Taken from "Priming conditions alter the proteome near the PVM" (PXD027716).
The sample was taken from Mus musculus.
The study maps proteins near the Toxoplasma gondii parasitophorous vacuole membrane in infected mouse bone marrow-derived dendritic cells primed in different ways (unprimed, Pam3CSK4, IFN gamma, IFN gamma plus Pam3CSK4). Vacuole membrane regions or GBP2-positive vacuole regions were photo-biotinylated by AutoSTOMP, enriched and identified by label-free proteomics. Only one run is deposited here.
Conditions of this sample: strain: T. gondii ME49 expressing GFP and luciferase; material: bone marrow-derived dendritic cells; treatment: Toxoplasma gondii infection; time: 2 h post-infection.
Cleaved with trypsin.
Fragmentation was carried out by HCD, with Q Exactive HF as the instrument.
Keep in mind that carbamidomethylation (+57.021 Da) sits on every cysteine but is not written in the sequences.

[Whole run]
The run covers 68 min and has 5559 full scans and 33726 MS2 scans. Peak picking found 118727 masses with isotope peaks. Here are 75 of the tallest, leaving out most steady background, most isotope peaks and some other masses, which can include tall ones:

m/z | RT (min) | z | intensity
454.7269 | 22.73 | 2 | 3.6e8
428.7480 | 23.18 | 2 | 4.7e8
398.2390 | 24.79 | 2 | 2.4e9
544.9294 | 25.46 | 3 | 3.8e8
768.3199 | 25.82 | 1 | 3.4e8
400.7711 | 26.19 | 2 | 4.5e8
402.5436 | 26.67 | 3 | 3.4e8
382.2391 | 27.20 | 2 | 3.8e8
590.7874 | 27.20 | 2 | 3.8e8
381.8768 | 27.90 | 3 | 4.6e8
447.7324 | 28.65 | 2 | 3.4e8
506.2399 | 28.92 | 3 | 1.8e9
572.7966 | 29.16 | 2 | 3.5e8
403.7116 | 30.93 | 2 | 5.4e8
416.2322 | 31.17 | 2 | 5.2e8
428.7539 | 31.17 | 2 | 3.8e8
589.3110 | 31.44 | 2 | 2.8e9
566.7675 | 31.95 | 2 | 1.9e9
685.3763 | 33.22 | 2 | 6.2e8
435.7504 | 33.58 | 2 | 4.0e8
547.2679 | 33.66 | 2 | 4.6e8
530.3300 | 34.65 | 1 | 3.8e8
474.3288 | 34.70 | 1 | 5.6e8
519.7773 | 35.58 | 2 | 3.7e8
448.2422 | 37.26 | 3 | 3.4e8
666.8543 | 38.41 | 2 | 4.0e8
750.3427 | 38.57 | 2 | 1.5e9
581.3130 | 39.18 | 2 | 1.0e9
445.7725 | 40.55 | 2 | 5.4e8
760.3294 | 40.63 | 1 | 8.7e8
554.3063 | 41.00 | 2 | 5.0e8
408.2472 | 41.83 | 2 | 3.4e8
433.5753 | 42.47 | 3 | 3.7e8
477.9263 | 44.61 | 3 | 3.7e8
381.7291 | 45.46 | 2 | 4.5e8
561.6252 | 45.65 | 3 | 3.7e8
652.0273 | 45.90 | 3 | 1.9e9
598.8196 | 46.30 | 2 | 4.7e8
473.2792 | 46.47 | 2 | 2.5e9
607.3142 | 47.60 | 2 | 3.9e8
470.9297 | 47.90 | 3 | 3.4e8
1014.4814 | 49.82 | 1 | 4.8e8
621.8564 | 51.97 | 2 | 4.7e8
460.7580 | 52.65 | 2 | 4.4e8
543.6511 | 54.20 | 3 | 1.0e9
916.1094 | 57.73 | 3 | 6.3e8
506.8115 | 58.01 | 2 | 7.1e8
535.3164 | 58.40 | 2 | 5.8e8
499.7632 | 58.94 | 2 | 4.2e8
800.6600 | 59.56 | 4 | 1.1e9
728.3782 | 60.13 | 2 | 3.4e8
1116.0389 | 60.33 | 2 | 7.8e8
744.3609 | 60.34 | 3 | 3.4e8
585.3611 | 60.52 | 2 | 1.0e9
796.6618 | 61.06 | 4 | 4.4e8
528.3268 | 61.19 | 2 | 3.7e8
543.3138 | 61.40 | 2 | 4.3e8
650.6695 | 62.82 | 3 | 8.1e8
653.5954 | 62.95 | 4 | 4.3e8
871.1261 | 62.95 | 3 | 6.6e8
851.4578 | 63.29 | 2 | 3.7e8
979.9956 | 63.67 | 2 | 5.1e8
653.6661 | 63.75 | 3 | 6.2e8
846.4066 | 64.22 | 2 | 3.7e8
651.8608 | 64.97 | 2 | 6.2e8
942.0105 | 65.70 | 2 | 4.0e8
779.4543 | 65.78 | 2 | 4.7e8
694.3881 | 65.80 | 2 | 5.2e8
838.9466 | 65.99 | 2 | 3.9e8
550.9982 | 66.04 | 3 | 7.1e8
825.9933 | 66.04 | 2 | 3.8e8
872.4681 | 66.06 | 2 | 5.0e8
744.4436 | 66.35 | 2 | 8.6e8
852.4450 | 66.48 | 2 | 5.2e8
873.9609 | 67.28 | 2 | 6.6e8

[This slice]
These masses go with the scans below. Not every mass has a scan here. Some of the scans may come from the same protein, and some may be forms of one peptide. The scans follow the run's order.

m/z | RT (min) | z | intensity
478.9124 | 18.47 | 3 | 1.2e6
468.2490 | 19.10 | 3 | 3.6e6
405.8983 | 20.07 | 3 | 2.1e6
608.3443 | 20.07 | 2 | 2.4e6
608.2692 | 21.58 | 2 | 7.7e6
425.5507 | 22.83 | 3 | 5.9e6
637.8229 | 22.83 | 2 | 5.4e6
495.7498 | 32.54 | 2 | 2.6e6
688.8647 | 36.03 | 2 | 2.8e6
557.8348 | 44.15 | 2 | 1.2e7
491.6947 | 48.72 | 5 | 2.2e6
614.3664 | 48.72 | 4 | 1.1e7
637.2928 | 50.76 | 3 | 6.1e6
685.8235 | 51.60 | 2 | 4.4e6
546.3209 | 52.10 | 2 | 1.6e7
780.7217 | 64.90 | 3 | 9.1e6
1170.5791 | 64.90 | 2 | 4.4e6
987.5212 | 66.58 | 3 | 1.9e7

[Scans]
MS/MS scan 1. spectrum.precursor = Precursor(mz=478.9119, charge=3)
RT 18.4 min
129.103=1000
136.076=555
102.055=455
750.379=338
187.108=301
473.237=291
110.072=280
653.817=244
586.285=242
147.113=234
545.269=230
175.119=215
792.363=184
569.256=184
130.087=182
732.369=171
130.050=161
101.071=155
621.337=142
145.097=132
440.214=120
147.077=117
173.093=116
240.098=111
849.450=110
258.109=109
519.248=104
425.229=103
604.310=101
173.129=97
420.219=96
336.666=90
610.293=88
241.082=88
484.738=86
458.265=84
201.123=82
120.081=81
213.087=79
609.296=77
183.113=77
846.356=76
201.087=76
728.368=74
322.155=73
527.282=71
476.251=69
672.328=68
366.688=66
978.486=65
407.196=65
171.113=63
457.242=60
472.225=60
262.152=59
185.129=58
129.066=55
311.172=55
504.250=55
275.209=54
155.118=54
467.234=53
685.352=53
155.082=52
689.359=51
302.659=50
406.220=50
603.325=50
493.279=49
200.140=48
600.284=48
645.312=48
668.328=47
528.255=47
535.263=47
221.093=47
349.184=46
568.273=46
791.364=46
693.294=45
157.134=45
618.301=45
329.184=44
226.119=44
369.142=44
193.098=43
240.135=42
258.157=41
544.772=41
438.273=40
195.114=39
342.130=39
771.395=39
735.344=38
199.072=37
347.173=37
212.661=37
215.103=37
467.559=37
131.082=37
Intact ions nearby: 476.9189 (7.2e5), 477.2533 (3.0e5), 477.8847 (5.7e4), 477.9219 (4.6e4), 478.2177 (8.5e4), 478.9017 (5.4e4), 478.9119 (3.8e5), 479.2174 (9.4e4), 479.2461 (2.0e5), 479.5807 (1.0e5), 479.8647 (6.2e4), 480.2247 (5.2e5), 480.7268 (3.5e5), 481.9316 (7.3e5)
Peaks accounted for: 101.071 is Imm-Q, 102.055 is Imm-E, 129.103 is y1-H2O, 130.087 is y1-NH3, 147.113 is y1, 183.113 is b2-NH3, 200.140 is b2, 275.209 is y2, 302.659 is y4-NH3²⁺, 311.172 is y4²⁺, 329.184 is b3, 366.688 is y5-H2O²⁺, 425.229 is y6²⁺, 440.214 is b4-NH3, 457.242 is b4, 473.237 is prec-NH3³⁺, 476.251 is y3-NH3, 493.279 is y3, 544.772 is y8-H2O²⁺, 545.269 is y8-NH3²⁺, 568.273 is b5-H2O, 569.256 is b5-NH3, 586.285 is b5, 603.325 is y4-H2O, 604.310 is y4-NH3, 609.296 is y9-H2O²⁺, 618.301 is y9²⁺, 621.337 is y4, 645.312 is y10-NH3²⁺, 653.817 is y10²⁺, 668.328 is b6-NH3, 685.352 is b6, 732.369 is y5-H2O, 750.379 is y5, 849.450 is y6, 978.486 is y7
Candidate: KAEQEVEQW(diox)KK (highly likely, 90%)

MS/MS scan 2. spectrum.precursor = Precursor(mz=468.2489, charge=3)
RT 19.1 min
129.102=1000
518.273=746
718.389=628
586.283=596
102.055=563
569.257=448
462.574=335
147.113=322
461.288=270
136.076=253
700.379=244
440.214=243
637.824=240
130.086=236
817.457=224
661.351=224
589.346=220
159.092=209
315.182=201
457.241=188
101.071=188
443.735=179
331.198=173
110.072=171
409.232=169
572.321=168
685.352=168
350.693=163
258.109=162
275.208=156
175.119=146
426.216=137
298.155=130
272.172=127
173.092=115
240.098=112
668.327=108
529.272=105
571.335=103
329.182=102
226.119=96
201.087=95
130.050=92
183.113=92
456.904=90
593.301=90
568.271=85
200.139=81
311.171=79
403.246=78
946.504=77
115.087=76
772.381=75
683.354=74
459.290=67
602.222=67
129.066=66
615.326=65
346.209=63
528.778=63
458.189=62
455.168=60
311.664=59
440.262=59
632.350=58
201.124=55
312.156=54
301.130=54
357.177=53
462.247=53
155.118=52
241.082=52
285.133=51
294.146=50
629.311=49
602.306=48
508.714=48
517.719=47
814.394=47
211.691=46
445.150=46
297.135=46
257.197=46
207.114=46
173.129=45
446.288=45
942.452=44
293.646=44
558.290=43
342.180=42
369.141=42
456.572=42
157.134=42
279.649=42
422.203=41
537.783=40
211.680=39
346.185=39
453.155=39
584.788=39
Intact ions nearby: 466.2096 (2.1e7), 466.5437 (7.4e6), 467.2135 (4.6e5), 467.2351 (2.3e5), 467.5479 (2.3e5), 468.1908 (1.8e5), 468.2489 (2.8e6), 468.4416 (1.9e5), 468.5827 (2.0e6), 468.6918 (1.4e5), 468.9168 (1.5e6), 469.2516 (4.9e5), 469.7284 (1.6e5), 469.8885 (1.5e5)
Against scan 1, the neutral mass is about 31.99 Da lighter. Shared peaks include that scan's b2, b3, b4, b5, b6, y1 and y2. Moved by the same mass, divided by the ion's charge: that scan's y3 to 461.288, y4 to 589.346, y5 to 718.389, y6 to 817.457, y6²⁺ to 409.232.
Peaks accounted for: 101.071 is Imm-Q, 102.055 is Imm-E, 129.102 is y1-H2O, 130.086 is y1-NH3, 147.113 is y1, 159.092 is Imm-W, 173.092 is int. AE-CO, 183.113 is b2-NH3, 200.139 is b2, 201.087 is int. AE, 240.098 is int. EQ-H2O, 257.197 is y2-H2O, 258.109 is int. EQ, 275.208 is y2, 285.133 is b5-NH3²⁺, 293.646 is b5²⁺, 311.171 is b3-H2O, 312.156 is b3-NH3, 315.182 is int. WK, 329.182 is b3, 350.693 is y5-H2O²⁺, 357.177 is int. QEV, 409.232 is y6²⁺, 440.214 is b4-NH3, 457.241 is b4, 458.189 is int. AEQE, 461.288 is y3, 462.247 is prec-H2O³⁺, 462.574 is prec-NH3³⁺, 528.778 is y8-H2O²⁺, 529.272 is y8-NH3²⁺, 537.783 is y8²⁺, 558.290 is a5, 568.271 is b5-H2O, 569.257 is b5-NH3, 571.335 is y4-H2O, 572.321 is y4-NH3, 586.283 is b5, 589.346 is y4, 593.301 is y9-H2O²⁺, 602.306 is y9²⁺, 629.311 is y10-NH3²⁺, 637.824 is y10²⁺, 668.327 is b6-NH3, 685.352 is b6, 700.379 is y5-H2O, 718.389 is y5, 814.394 is b7, 817.457 is y6, 942.452 is b8, 946.504 is y7
Candidate: KAEQEVEQWKK (almost certain, 99%)

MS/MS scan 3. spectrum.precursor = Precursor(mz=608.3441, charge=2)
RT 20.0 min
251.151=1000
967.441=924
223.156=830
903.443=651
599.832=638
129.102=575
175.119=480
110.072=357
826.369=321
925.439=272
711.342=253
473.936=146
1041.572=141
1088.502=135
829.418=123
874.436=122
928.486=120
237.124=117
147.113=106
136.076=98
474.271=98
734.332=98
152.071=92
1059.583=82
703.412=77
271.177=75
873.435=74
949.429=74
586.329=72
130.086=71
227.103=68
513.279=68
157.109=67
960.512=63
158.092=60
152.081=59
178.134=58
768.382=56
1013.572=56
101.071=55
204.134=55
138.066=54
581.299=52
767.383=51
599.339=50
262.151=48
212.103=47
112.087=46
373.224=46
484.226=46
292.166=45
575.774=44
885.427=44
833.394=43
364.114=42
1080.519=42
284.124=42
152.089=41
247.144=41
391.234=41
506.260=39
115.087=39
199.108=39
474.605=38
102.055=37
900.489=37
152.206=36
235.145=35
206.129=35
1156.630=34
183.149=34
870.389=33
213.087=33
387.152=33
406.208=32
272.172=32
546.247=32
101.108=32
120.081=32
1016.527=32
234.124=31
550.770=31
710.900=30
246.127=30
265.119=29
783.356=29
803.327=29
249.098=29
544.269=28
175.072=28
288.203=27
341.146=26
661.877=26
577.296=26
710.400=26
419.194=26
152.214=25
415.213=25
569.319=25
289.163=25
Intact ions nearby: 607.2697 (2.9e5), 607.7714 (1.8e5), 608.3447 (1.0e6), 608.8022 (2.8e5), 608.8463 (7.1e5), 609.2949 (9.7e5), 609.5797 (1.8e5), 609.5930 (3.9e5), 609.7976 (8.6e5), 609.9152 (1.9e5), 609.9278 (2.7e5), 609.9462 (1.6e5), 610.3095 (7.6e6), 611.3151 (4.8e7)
Peaks accounted for: 101.071 is Imm-Q, 102.055 is Imm-E, 112.087 is Imm-R-NH3, 157.109 is y1-H2O, 158.092 is y1-NH3, 175.119 is y1, 271.177 is y2-NH3, 288.203 is y2, 406.208 is b7-H2O²⁺, 415.213 is b7²⁺, 513.279 is b4, 599.339 is prec-H2O²⁺, 599.832 is prec-NH3²⁺, 703.412 is y6, 829.418 is b7, 900.489 is a8, 928.486 is b8, 960.512 is y8, 1013.572 is a9, 1041.572 is b9, 1059.583 is y9
Candidate: RVQESTQVLR (almost certain, 99%)

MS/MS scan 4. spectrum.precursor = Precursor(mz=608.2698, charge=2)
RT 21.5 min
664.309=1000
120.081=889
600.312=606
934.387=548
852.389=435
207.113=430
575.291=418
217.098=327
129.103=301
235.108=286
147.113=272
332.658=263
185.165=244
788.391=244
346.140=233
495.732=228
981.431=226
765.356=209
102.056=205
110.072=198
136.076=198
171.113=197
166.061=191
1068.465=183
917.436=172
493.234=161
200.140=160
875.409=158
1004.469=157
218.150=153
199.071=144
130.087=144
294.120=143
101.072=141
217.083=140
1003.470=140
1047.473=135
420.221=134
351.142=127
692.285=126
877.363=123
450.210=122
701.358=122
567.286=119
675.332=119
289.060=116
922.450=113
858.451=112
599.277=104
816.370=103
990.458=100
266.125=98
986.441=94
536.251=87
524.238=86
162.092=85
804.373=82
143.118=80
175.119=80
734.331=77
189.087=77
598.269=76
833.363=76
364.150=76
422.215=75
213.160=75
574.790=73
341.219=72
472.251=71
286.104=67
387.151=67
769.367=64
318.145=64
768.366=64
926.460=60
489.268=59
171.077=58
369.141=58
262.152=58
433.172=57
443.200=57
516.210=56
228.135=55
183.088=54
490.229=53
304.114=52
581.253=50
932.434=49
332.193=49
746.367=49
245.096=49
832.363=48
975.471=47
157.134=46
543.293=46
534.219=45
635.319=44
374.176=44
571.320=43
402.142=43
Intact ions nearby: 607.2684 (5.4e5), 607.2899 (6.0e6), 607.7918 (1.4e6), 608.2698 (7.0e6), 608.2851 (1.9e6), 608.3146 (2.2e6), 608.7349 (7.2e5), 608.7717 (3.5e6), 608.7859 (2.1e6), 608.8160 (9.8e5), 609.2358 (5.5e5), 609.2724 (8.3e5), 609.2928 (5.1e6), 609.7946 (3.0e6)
Peaks accounted for: 102.056 is Imm-E, 120.081 is Imm-F, 175.119 is y1, 207.113 is a2, 217.098 is b2-H2O, 235.108 is b2, 262.152 is y2, 286.104 is int. SES-H2O, 304.114 is int. SES, 332.658 is y6²⁺, 346.140 is b3-H2O, 364.150 is b3, 374.176 is y7-H2O²⁺, 420.221 is y4, 433.172 is b4-H2O, 534.219 is b5-H2O, 600.312 is y6-CH4SO, 664.309 is y6, 701.358 is y7-CH4SO, 765.356 is y7, 788.391 is y8-CH4SO, 852.389 is y8, 917.436 is y9-CH4SO, 981.431 is y9, 1004.469 is y10-CH4SO, 1068.465 is y10
Candidate: FSESTPM(ox)GTSR (almost certain, 99%)

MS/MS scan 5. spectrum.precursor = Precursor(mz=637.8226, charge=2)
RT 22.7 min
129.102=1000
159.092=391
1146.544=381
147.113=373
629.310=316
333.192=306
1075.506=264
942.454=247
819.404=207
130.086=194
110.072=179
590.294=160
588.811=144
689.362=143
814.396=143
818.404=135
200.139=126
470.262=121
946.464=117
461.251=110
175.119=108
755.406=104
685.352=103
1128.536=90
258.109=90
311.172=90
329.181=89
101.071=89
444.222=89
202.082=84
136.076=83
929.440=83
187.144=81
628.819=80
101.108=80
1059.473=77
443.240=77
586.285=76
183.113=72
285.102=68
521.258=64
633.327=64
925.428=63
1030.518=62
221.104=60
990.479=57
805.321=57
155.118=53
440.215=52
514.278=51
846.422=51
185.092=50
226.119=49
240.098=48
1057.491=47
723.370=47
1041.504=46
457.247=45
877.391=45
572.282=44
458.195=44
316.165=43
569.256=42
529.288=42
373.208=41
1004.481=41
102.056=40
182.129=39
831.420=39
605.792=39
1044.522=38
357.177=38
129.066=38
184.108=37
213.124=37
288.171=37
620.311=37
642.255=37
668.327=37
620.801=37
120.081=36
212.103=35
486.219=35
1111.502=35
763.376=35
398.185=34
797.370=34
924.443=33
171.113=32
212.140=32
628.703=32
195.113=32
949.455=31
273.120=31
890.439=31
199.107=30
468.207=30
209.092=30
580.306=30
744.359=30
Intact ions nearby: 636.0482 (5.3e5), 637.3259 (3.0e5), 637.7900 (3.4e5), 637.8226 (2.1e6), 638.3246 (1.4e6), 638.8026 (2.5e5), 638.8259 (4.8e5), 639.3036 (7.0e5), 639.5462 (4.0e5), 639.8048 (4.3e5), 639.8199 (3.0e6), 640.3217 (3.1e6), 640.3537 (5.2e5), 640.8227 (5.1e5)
Compared with scan 2, the neutral mass is about 128.09 Da lighter. The peaks in common include scan 2's b2, b3, b5, b6, b7, b8 and y1. Moved by the same mass: that scan's y3 to 333.192 (y2 here), y4 to 461.251 (y3 here), y5 to 590.294 (y4 here), y6 to 689.362 (y5 here), y7 to 818.404 (y6 here).
Peaks accounted for: 101.071 is Imm-Q, 101.108 is a1, 102.056 is Imm-E, 129.102 is y1-H2O, 130.086 is y1-NH3, 147.113 is y1, 159.092 is Imm-W, 182.129 is b2-H2O, 183.113 is b2-NH3, 200.139 is b2, 240.098 is int. EQ-H2O, 258.109 is int. EQ, 311.172 is b3-H2O, 316.165 is y2-NH3, 329.181 is b3, 333.192 is y2, 357.177 is int. QEV, 440.215 is b4-NH3, 443.240 is y3-H2O, 444.222 is y3-NH3, 461.251 is y3, 486.219 is int. EQEV, 569.256 is b5-NH3, 572.282 is y4-H2O, 586.285 is b5, 590.294 is y4, 628.819 is prec-H2O²⁺, 629.310 is prec-NH3²⁺, 668.327 is b6-NH3, 685.352 is b6, 689.362 is y5, 797.370 is b7-NH3, 814.396 is b7, 818.404 is y6, 924.443 is b8-H2O, 925.428 is b8-NH3, 929.440 is y7-NH3, 942.454 is b8, 946.464 is y7, 1057.491 is y8-H2O, 1075.506 is y8, 1111.502 is b9-NH3, 1128.536 is b9, 1146.544 is y9
Candidate: KAEQEVEQWK (almost certain, 99%)

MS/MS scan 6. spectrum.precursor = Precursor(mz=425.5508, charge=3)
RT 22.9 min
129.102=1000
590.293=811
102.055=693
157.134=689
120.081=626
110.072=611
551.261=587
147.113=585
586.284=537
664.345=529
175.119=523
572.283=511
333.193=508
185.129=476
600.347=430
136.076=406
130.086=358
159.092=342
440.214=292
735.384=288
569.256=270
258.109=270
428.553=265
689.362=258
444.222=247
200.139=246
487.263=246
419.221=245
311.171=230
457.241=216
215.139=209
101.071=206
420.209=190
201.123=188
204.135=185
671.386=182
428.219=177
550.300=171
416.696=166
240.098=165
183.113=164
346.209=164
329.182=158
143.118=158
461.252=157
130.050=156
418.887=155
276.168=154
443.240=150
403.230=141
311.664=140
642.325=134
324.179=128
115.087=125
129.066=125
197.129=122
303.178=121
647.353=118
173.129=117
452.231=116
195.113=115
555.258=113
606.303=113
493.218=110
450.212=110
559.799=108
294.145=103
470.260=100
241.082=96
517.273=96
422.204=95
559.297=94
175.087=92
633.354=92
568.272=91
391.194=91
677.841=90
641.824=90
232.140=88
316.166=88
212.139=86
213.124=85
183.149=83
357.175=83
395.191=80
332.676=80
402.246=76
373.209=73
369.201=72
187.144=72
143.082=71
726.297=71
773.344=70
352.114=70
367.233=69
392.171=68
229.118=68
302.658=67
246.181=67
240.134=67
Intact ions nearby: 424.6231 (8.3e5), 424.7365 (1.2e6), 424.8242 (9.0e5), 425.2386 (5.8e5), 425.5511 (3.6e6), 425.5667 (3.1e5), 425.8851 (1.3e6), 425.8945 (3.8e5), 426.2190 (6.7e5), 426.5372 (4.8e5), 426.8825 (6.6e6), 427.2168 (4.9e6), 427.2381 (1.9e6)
Same neutral mass as scan 5, in a different charge state and at about the same time. The peaks in common include scan 5's b2, b3, b5, y1, y2, y3, y4 and y5.
Peaks accounted for: 101.071 is Imm-Q, 102.055 is Imm-E, 129.102 is y1-H2O, 130.086 is y1-NH3, 147.113 is y1, 159.092 is Imm-W, 183.113 is b2-NH3, 200.139 is b2, 311.171 is b3-H2O, 316.166 is y2-NH3, 329.182 is b3, 333.193 is y2, 357.175 is int. QEV, 440.214 is b4-NH3, 443.240 is y3-H2O, 444.222 is y3-NH3, 457.241 is b4, 461.252 is y3, 568.272 is b5-H2O, 569.256 is b5-NH3, 572.283 is y4-H2O, 586.284 is b5, 590.293 is y4, 689.362 is y5
Candidate: KAEQEVEQWK (almost certain, 99%)

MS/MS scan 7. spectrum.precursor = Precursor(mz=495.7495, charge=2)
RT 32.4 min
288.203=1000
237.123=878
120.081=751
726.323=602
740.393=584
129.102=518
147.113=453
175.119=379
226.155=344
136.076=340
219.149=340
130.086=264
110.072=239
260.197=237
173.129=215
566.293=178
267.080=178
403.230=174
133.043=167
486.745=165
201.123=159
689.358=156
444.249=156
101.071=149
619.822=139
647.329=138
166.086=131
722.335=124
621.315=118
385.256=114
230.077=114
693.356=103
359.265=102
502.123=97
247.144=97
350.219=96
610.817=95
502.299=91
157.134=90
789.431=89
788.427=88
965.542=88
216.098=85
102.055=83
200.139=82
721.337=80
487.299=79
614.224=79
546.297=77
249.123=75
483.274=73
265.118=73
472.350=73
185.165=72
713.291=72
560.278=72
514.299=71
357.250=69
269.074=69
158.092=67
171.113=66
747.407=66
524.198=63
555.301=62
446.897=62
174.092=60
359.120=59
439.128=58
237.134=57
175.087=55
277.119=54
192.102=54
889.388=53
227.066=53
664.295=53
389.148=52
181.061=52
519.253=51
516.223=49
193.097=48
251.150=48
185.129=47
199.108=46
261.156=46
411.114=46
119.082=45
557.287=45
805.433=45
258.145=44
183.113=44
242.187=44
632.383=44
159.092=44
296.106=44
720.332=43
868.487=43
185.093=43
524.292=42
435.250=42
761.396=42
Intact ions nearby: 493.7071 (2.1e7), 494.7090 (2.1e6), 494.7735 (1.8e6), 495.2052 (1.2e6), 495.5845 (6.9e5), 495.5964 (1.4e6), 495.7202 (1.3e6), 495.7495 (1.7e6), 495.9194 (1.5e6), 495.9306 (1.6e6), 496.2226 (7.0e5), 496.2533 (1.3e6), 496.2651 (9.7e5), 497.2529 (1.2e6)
Peaks accounted for: 101.071 is a1, 129.102 is y1-H2O, 130.086 is y1-NH3, 133.043 is Imm-C(cam), 147.113 is y1, 216.098 is a2, 227.066 is b2-NH3, 242.187 is y2-H2O, 260.197 is y2, 359.120 is b3, 359.265 is y3, 472.350 is y4, 486.745 is prec-H2O²⁺, 502.123 is b4-NH3, 614.224 is b5-H2O, 632.383 is y5, 713.291 is b6-H2O, 747.407 is y6
Candidate: QDDCLVLK (highly likely, 90%)
Likely co-fragmented peptide: VFEGSPKPEEPLR/3 at m/z 495.60, with 175.119 is y1, 247.144 is b2, 288.203 is y2, 385.256 is y3, 514.299 is y4, 740.393 is y6, 868.487 is y7, 965.542 is y8

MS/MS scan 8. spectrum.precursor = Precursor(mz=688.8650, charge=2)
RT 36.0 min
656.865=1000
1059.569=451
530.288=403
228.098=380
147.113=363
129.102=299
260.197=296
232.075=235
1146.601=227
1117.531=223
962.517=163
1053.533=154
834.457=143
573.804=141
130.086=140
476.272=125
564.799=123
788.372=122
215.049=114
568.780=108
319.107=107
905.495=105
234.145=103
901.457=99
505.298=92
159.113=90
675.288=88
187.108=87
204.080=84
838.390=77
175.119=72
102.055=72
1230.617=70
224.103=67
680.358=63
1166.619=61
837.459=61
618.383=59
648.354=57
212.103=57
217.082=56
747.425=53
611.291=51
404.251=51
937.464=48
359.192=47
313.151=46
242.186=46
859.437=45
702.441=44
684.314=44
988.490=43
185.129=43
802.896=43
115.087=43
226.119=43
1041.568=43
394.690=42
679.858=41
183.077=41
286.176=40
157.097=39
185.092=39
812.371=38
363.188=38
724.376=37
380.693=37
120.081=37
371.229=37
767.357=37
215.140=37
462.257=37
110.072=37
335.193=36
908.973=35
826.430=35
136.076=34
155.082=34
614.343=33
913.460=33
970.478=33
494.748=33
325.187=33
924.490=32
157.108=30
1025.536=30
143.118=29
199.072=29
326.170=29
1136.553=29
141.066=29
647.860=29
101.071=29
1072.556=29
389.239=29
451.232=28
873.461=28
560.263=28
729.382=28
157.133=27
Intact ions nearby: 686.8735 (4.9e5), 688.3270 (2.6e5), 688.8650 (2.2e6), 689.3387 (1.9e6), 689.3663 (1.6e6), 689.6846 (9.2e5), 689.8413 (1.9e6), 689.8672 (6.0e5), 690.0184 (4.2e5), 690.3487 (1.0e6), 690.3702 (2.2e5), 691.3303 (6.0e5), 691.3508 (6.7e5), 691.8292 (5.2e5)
Peaks accounted for: 101.071 is Imm-Q, 102.055 is Imm-E, 129.102 is y1-H2O, 130.086 is y1-NH3, 147.113 is y1, 242.186 is y2-H2O, 260.197 is y2, 286.176 is y5-H2O²⁺, 371.229 is y3-H2O, 389.239 is y3, 394.690 is b6²⁺, 451.232 is b7²⁺, 476.272 is y4, 494.748 is b8²⁺, 560.263 is b4, 611.291 is b5-CH4SO, 656.865 is prec-CH4SO²⁺, 675.288 is b5, 679.858 is prec-H2O²⁺, 680.358 is prec-NH3²⁺, 702.441 is y6, 724.376 is b6-CH4SO, 788.372 is b6, 837.459 is b7-CH4SO, 873.461 is a7, 901.457 is b7, 924.490 is b8-CH4SO, 970.478 is b8-H2O, 988.490 is b8, 1053.533 is b9-CH4SO, 1117.531 is b9, 1166.619 is b10-CH4SO, 1230.617 is b10
Candidate: RQQM(ox)DLISELK (almost certain, 99%)
Likely co-fragmented peptide: ACSPGASEITGLSK/2 at m/z 689.34, with 232.075 is b2, 234.145 is y2, 319.107 is b3, 404.251 is y4, 505.298 is y5, 618.383 is y6, 747.425 is y7, 834.457 is y8, 905.495 is y9, 962.517 is y10, 1059.569 is y11, 1146.601 is y12

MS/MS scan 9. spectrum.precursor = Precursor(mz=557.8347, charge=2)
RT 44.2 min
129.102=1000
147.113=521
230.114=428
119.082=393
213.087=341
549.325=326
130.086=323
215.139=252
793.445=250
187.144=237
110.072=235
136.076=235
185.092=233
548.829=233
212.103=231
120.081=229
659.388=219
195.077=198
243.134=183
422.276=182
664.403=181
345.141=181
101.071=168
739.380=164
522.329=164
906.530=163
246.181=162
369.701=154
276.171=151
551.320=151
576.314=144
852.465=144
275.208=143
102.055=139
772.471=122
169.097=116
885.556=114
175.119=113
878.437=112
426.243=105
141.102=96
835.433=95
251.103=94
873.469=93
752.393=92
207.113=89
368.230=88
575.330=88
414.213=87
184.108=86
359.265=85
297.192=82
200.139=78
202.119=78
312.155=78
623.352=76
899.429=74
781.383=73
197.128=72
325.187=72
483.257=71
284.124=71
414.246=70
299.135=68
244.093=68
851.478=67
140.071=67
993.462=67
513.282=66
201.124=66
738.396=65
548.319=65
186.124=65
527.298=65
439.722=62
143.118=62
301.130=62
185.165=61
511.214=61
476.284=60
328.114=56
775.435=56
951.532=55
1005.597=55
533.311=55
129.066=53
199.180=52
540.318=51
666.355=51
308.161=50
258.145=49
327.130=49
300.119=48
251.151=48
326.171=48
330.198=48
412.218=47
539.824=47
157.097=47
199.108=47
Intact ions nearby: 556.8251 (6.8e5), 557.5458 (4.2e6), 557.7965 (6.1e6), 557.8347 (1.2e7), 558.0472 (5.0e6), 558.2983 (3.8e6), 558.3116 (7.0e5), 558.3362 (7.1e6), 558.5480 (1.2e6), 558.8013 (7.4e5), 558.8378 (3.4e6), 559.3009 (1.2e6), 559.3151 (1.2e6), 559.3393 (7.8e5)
Peaks accounted for: 101.071 is a1, 110.072 is Imm-H, 129.102 is y1-H2O, 130.086 is y1-NH3, 136.076 is Imm-Y, 147.113 is y1, 202.119 is a2, 212.103 is b2-H2O, 213.087 is b2-NH3, 230.114 is b2, 246.181 is y2, 325.187 is b3-H2O, 326.171 is b3-NH3, 330.198 is y5²⁺, 359.265 is y3, 369.701 is b6-H2O²⁺, 414.213 is int. LHY, 426.243 is b7-H2O²⁺, 513.282 is int. HYLV, 522.329 is y4, 527.298 is int. LLHY, 548.829 is prec-H2O²⁺, 549.325 is prec-NH3²⁺, 575.330 is b5-H2O, 576.314 is b5-NH3, 659.388 is y5, 738.396 is b6-H2O, 739.380 is b6-NH3, 772.471 is y6, 851.478 is b7-H2O, 852.465 is b7-NH3, 885.556 is y7, 951.532 is b8-NH3
Candidate: QTLLHYLVK (almost certain, 99%)
Likely co-fragmented peptide: TQDPAKAPNSPDVLEIEFKK/4 at m/z 557.55, with 275.208 is y2, 345.141 is b3, 422.276 is y3, 551.320 is y4, 664.403 is y5, 793.445 is y6, 906.530 is y7, 1005.597 is y8

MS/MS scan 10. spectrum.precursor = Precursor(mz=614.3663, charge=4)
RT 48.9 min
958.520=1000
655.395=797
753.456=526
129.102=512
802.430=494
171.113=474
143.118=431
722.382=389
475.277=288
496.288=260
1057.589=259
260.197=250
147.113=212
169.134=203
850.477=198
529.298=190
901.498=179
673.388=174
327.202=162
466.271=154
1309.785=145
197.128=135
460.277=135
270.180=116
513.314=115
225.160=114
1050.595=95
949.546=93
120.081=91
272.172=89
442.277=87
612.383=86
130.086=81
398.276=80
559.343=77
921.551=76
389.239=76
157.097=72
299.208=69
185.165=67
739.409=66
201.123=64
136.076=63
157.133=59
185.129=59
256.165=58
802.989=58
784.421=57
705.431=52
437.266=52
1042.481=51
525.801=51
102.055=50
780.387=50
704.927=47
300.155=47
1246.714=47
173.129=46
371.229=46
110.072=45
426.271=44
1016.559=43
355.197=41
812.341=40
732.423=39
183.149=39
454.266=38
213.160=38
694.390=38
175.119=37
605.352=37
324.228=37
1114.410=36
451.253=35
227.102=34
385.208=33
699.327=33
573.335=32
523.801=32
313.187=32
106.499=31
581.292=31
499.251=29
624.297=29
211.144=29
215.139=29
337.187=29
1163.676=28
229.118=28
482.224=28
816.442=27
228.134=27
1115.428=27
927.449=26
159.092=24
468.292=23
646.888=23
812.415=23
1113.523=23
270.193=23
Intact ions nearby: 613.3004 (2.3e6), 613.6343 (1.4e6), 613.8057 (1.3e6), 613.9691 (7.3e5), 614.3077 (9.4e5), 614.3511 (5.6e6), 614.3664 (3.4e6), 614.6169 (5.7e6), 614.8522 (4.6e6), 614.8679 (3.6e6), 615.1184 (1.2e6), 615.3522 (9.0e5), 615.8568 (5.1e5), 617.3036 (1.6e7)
Peaks accounted for: 102.055 is Imm-E, 129.102 is y1-H2O, 130.086 is y1-NH3, 147.113 is y1, 175.119 is b3-H2O²⁺, 260.197 is y2, 270.193 is b2, 337.187 is int. PEK-H2O, 355.197 is int. PEK, 371.229 is y10³⁺, 389.239 is y3, 437.266 is y12³⁺, 454.266 is int. PEKV, 466.271 is b8-H2O²⁺, 468.292 is a4, 475.277 is b8²⁺, 496.288 is b4, 523.801 is b9²⁺, 573.335 is b10²⁺, 581.292 is int. PEPEK, 646.888 is y12-NH3²⁺, 655.395 is y12²⁺, 694.390 is a6, 704.927 is y13²⁺, 705.431 is y13²⁺ isotope, 722.382 is b6, 732.423 is b20³⁺, 753.456 is y14²⁺, 802.989 is y15²⁺, 850.477 is b7, 921.551 is a8, 949.546 is b8, 1309.785 is y12
Candidate: RIPEPEKVPVPTVVRPSALELK (almost certain, 98%)
Likely co-fragmented peptide: GIVGVENVAELK/2 at m/z 614.35, with 171.113 is b2, 270.180 is b3, 327.202 is b4, 426.271 is b5, 460.277 is y4, 559.343 is y5, 673.388 is y6, 802.430 is y7, 901.498 is y8, 958.520 is y9, 1057.589 is y10

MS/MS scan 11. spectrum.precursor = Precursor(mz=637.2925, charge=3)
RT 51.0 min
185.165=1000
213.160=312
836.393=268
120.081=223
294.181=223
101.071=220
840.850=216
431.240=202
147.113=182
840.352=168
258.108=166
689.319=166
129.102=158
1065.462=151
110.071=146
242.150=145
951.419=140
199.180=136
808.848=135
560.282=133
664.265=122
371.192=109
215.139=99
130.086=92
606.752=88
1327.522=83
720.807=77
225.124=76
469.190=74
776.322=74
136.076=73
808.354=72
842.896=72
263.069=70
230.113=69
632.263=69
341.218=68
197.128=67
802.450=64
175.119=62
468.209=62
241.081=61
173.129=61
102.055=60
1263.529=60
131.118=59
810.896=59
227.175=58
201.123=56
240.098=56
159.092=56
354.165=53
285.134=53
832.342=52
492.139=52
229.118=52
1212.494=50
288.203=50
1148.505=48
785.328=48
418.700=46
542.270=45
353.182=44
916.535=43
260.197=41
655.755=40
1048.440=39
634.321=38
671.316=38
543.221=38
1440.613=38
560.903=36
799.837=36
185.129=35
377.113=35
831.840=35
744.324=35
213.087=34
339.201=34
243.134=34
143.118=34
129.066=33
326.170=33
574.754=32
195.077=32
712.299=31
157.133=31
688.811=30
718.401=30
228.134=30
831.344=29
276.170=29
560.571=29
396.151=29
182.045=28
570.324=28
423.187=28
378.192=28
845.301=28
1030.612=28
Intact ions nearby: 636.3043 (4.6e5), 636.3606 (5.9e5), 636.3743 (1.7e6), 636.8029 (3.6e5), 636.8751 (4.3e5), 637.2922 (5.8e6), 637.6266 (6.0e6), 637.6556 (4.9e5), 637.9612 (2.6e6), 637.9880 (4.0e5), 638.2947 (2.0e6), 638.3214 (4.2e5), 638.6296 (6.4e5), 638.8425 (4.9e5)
Peaks accounted for: 101.071 is Imm-Q, 102.055 is Imm-E, 110.071 is Imm-H, 120.081 is Imm-F, 129.102 is y1-H2O, 130.086 is y1-NH3, 147.113 is y1, 185.165 is a2, 201.123 is int. LD-CO, 213.160 is b2, 215.139 is int. EL-CO, 225.124 is int. EL-H2O, 229.118 is int. LD, 230.113 is int. QE-CO, 240.098 is int. QE-H2O, 242.150 is int. LQ, 243.134 is int. EL, 258.108 is int. QE, 263.069 is int. DM(ox), 276.170 is y2-H2O, 285.134 is int. HF, 294.181 is y2, 341.218 is b3, 353.182 is int. LQE-H2O, 371.192 is int. LQE, 377.113 is int. DM(ox)N, 396.151 is int. EEH, 418.700 is y6²⁺, 431.240 is y3, 492.139 is int. DM(ox)ND, 542.270 is y4-H2O, 543.221 is int. FEEH, 560.282 is y4, 574.754 is y9-CH4SO²⁺, 606.752 is y9²⁺, 632.263 is y10-CH4SO²⁺, 655.755 is y10-NH3²⁺, 664.265 is y10²⁺, 671.316 is y5-H2O, 688.811 is y11-CH4SO²⁺, 689.319 is y5, 712.299 is y11-NH3²⁺, 720.807 is y11²⁺, 776.322 is y12-H2O²⁺, 785.328 is y12²⁺, 799.837 is b13-H2O²⁺, 808.848 is b13²⁺, 836.393 is y6, 840.352 is y13-H2O²⁺, 840.850 is y13-NH3²⁺, 951.419 is y7, 1048.440 is y8-NH3, 1065.462 is y8, 1148.505 is y9-CH4SO, 1212.494 is y9, 1263.529 is y10-CH4SO, 1327.522 is y10, 1440.613 is y11
Candidate: VLQELDM(ox)NDFEEHFK (almost certain, 99%)

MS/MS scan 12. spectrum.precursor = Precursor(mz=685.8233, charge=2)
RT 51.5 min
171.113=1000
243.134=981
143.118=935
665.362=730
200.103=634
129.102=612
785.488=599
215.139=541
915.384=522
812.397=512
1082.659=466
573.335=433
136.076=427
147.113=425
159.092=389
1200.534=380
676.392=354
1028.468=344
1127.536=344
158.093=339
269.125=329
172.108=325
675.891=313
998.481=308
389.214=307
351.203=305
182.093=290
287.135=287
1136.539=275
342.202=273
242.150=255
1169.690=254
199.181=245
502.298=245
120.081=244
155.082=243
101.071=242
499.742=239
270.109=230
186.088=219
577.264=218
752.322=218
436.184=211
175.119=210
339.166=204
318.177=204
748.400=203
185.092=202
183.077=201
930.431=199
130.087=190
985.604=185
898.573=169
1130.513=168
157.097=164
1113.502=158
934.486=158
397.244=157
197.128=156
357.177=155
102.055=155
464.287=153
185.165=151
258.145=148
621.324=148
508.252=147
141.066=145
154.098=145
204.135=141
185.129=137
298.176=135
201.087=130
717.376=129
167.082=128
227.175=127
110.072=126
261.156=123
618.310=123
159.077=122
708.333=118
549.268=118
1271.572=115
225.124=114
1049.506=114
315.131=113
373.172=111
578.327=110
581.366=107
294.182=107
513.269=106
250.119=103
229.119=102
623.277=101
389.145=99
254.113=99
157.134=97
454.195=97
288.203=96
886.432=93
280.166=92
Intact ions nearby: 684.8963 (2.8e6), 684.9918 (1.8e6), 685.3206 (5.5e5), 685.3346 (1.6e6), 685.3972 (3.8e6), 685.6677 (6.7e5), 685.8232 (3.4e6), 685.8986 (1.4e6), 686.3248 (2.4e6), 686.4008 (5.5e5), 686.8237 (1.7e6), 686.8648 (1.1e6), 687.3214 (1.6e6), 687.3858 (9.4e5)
Peaks accounted for: 120.081 is Imm-F, 129.102 is y1-H2O, 130.087 is y1-NH3, 143.118 is a2, 147.113 is y1, 159.092 is Imm-W, 171.113 is b2, 258.145 is b3, 294.182 is y2, 351.203 is y3, 373.172 is b4, 389.145 is int. SDW, 464.287 is y4, 499.742 is y8²⁺, 578.327 is y5, 665.362 is y6, 748.400 is y7-CH4SO, 812.397 is y7, 998.481 is y8, 1049.506 is y9-CH4SO, 1113.502 is y9, 1136.539 is y10-CH4SO, 1200.534 is y10, 1271.572 is y11
Candidate: VASDWM(ox)SNLGFK (almost certain, 99%)
Likely co-fragmented peptide: QASPSIVIALAGNK/2 at m/z 684.90, with 200.103 is b2, 261.156 is y2, 287.135 is b3, 318.177 is y3, 389.214 is y4, 502.298 is y5, 573.335 is y6, 785.488 is y8, 898.573 is y9, 985.604 is y10, 1082.659 is y11, 1169.690 is y12

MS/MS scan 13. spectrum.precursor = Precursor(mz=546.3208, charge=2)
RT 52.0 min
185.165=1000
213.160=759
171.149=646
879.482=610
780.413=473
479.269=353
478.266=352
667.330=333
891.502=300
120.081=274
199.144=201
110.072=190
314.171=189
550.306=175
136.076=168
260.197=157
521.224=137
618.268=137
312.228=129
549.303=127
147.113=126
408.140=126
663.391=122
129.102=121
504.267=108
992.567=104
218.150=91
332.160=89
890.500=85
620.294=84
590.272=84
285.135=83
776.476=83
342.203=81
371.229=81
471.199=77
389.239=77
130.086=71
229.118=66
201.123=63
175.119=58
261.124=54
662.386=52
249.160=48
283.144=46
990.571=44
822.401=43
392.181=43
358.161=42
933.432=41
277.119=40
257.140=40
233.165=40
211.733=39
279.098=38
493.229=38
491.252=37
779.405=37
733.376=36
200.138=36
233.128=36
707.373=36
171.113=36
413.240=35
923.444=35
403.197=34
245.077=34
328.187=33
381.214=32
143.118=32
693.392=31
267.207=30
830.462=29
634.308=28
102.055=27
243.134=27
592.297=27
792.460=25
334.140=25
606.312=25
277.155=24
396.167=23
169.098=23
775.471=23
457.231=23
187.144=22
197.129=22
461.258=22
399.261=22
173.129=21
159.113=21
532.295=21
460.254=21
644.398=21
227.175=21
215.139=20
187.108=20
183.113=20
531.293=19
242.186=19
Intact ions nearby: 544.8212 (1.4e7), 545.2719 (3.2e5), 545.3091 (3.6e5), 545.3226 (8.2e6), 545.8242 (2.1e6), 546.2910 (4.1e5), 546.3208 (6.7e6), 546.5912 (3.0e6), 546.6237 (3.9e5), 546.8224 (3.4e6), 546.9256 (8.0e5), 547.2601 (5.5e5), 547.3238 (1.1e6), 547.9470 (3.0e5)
Peaks accounted for: no ion series assigned
Candidate: not identified
Several fragments fit a peptide of similar m/z: HFEGFPTDGNFELK/3 at m/z 546.59, with 147.113 is y1, 260.197 is y2, 285.135 is b2, 389.239 is y3, 471.199 is b4, 618.268 is b5, 707.373 is y6, 822.401 is y7, 923.444 is y8

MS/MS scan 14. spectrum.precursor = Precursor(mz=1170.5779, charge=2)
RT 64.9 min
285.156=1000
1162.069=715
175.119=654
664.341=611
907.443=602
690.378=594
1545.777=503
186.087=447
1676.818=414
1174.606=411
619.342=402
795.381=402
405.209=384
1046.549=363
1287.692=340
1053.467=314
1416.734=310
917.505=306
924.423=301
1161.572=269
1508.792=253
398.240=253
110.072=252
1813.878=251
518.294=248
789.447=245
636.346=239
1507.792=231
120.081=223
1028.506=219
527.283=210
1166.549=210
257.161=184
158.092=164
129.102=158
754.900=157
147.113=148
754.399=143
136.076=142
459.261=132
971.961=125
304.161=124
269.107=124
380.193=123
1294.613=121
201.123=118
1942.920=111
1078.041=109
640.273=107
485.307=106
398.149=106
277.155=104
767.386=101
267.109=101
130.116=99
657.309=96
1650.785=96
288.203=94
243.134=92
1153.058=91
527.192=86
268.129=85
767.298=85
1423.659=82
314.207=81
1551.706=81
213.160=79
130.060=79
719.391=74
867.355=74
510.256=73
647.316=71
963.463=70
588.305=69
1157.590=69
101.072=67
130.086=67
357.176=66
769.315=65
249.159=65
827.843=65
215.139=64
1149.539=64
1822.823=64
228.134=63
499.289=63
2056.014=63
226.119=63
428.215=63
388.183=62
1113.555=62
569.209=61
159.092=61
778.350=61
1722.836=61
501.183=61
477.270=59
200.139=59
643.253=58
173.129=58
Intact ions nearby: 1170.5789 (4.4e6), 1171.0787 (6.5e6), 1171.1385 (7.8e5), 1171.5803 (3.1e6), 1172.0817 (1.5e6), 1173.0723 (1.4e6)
Peaks accounted for: 101.072 is Imm-Q, 110.072 is Imm-H, 158.092 is a2, 175.119 is y1, 186.087 is b2, 200.139 is int. QV-CO, 213.160 is int. VL, 215.139 is int. TL, 228.134 is int. QV, 243.134 is int. LE, 257.161 is a3, 267.109 is int. EH, 268.129 is b3-NH3, 269.107 is int. HM, 285.156 is b3, 304.161 is y2, 357.176 is int. EQV, 380.193 is int. LEH, 388.183 is y3-NH3, 398.149 is int. EHM, 398.240 is b4, 405.209 is y3, 428.215 is int. EQVA, 499.289 is a5, 510.256 is b5-NH3, 518.294 is y4, 527.192 is int. EHME, 527.283 is b5, 619.342 is y5, 636.346 is a6, 647.316 is b6-NH3, 664.341 is b6, 690.378 is y6, 767.386 is a7, 778.350 is b7-NH3, 789.447 is y7, 795.381 is b7, 907.443 is y15²⁺, 917.505 is y8, 924.423 is b8, 971.961 is y16²⁺, 1028.506 is y17²⁺, 1046.549 is y9, 1053.467 is b9, 1078.041 is y18²⁺, 1113.555 is y19²⁺, 1157.590 is y10-NH3, 1161.572 is prec-H2O²⁺, 1162.069 is prec-NH3²⁺, 1166.549 is b10, 1174.606 is y10, 1287.692 is y11, 1294.613 is b11, 1416.734 is y12, 1423.659 is b12, 1545.777 is y13, 1551.706 is b13, 1650.785 is b14, 1676.818 is y14, 1813.878 is y15, 1942.920 is y16, 2056.014 is y17
Candidate: NAVLEHMEELQEQVATLTER (almost certain, 99%)

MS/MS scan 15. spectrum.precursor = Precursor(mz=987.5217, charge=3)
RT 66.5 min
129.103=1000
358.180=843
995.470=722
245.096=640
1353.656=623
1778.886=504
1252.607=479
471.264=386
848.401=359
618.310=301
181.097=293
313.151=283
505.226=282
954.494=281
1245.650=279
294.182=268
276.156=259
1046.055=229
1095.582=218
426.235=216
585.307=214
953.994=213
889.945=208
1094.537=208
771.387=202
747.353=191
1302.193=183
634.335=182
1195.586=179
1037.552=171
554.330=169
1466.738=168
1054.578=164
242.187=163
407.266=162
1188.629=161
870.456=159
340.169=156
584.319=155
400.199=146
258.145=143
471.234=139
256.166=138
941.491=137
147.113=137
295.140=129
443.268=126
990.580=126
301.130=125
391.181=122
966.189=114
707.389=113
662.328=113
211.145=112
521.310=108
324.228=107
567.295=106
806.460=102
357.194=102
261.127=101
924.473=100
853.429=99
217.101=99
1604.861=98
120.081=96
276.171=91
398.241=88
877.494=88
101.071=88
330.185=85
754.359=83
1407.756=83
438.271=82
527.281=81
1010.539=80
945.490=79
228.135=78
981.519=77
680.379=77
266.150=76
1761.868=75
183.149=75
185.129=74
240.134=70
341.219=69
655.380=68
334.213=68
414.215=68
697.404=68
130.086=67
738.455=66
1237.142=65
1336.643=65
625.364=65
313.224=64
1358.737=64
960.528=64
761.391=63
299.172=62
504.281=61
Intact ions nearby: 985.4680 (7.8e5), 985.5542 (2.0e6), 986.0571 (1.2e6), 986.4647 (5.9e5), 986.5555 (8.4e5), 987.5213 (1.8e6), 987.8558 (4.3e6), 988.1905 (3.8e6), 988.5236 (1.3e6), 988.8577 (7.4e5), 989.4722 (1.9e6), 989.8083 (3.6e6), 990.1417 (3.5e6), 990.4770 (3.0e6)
Peaks accounted for: 101.071 is Imm-Q, 120.081 is Imm-F, 129.103 is y1-H2O, 130.086 is y1-NH3, 147.113 is y1, 181.097 is b2-CH4SO, 183.149 is int. PL-CO, 185.129 is int. AL, 211.145 is int. PL, 217.101 is a2, 228.135 is int. LN, 242.187 is int. LK, 245.096 is b2, 258.145 is y2-H2O, 276.156 is y2, 294.182 is b3-CH4SO, 295.140 is int. PSQ-H2O, 301.130 is int. NW, 313.151 is int. PSQ, 313.224 is int. ALK, 324.228 is int. PLL, 330.185 is a3, 340.169 is b3-H2O, 341.219 is int. LLN, 357.194 is int. WVA, 358.180 is b3, 391.181 is y3, 400.199 is int. NWV, 407.266 is b4-CH4SO, 414.215 is int. LNW, 426.235 is int. PSQI, 438.271 is int. PLLN, 443.268 is a4, 471.234 is int. NWVA, 471.264 is b4, 505.226 is y4, 521.310 is b5-CH4SO, 527.281 is int. PSQIT, 567.295 is b5-H2O, 585.307 is b5, 618.310 is y5, 707.389 is b6-CH4SO, 747.353 is y6, 754.359 is b6-NH3, 771.387 is b6, 806.460 is b7-CH4SO, 848.401 is y7, 853.429 is b7-NH3, 870.456 is b7, 877.494 is b8-CH4SO, 889.945 is y16²⁺, 924.473 is b8-NH3, 941.491 is b8, 953.994 is y17²⁺, 954.494 is y17²⁺ isotope, 966.189 is prec-CH4SO³⁺, 981.519 is prec-H2O³⁺, 990.580 is b9-CH4SO, 995.470 is y8, 1010.539 is y18²⁺, 1037.552 is b9-NH3, 1046.055 is y19²⁺, 1054.578 is b9, 1094.537 is y9, 1095.582 is y20²⁺, 1188.629 is y21²⁺, 1195.586 is y10, 1237.142 is y22-NH3²⁺, 1245.650 is y22²⁺, 1252.607 is y11, 1302.193 is y23²⁺, 1353.656 is y12, 1358.737 is y24²⁺, 1466.738 is y13, 1761.868 is y16-NH3, 1778.886 is y16
Candidate: M(ox)PLLNWVALKPSQITGTVFTELNDEK (almost certain, 99%)

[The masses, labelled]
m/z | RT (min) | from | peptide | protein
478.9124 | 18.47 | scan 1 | KAEQEVEQW(diox)KK | Fmnl1
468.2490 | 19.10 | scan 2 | KAEQEVEQWKK | Fmnl1
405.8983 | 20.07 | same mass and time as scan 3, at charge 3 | RVQESTQVLR | Fmnl1 (or a close relative)
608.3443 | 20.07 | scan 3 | RVQESTQVLR | Fmnl1 (or a close relative)
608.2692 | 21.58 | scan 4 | FSESTPM(ox)GTSR | Fmnl1
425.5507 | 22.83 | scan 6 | KAEQEVEQWK | Fmnl1
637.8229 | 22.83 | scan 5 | KAEQEVEQWK | Fmnl1
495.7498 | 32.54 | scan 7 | QDDCLVLK | Fmnl1
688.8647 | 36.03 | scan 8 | RQQM(ox)DLISELK | Fmnl1
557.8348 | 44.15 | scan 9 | QTLLHYLVK | Fmnl1
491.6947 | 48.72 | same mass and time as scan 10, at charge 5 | RIPEPEKVPVPTVVRPSALELK | Fmnl1
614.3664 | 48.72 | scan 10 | RIPEPEKVPVPTVVRPSALELK | Fmnl1
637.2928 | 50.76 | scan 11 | VLQELDM(ox)NDFEEHFK | Fmnl1
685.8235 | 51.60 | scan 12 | VASDWM(ox)SNLGFK | Fmnl1
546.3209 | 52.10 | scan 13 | not assigned | -
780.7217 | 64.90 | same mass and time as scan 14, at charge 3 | NAVLEHMEELQEQVATLTER | Fmnl1
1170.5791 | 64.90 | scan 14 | NAVLEHMEELQEQVATLTER | Fmnl1
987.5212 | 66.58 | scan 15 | M(ox)PLLNWVALKPSQITGTVFTELNDEK | Fmnl1

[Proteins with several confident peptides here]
- Scans 1, 2, 3, 4, 5, 6, 7, 8, 9, 10, 11, 12, 14 and 15: 12 peptides of Formin-like protein 1 (Fmnl1, Q9JL26). These scans cover residues 100-111, 113-122, 394-413, 446-478, 637-677, 872-880, 931-938, 994-1004 and 1027-1037 of its 1094 residues. 1 of the peptides could also come from a close relative.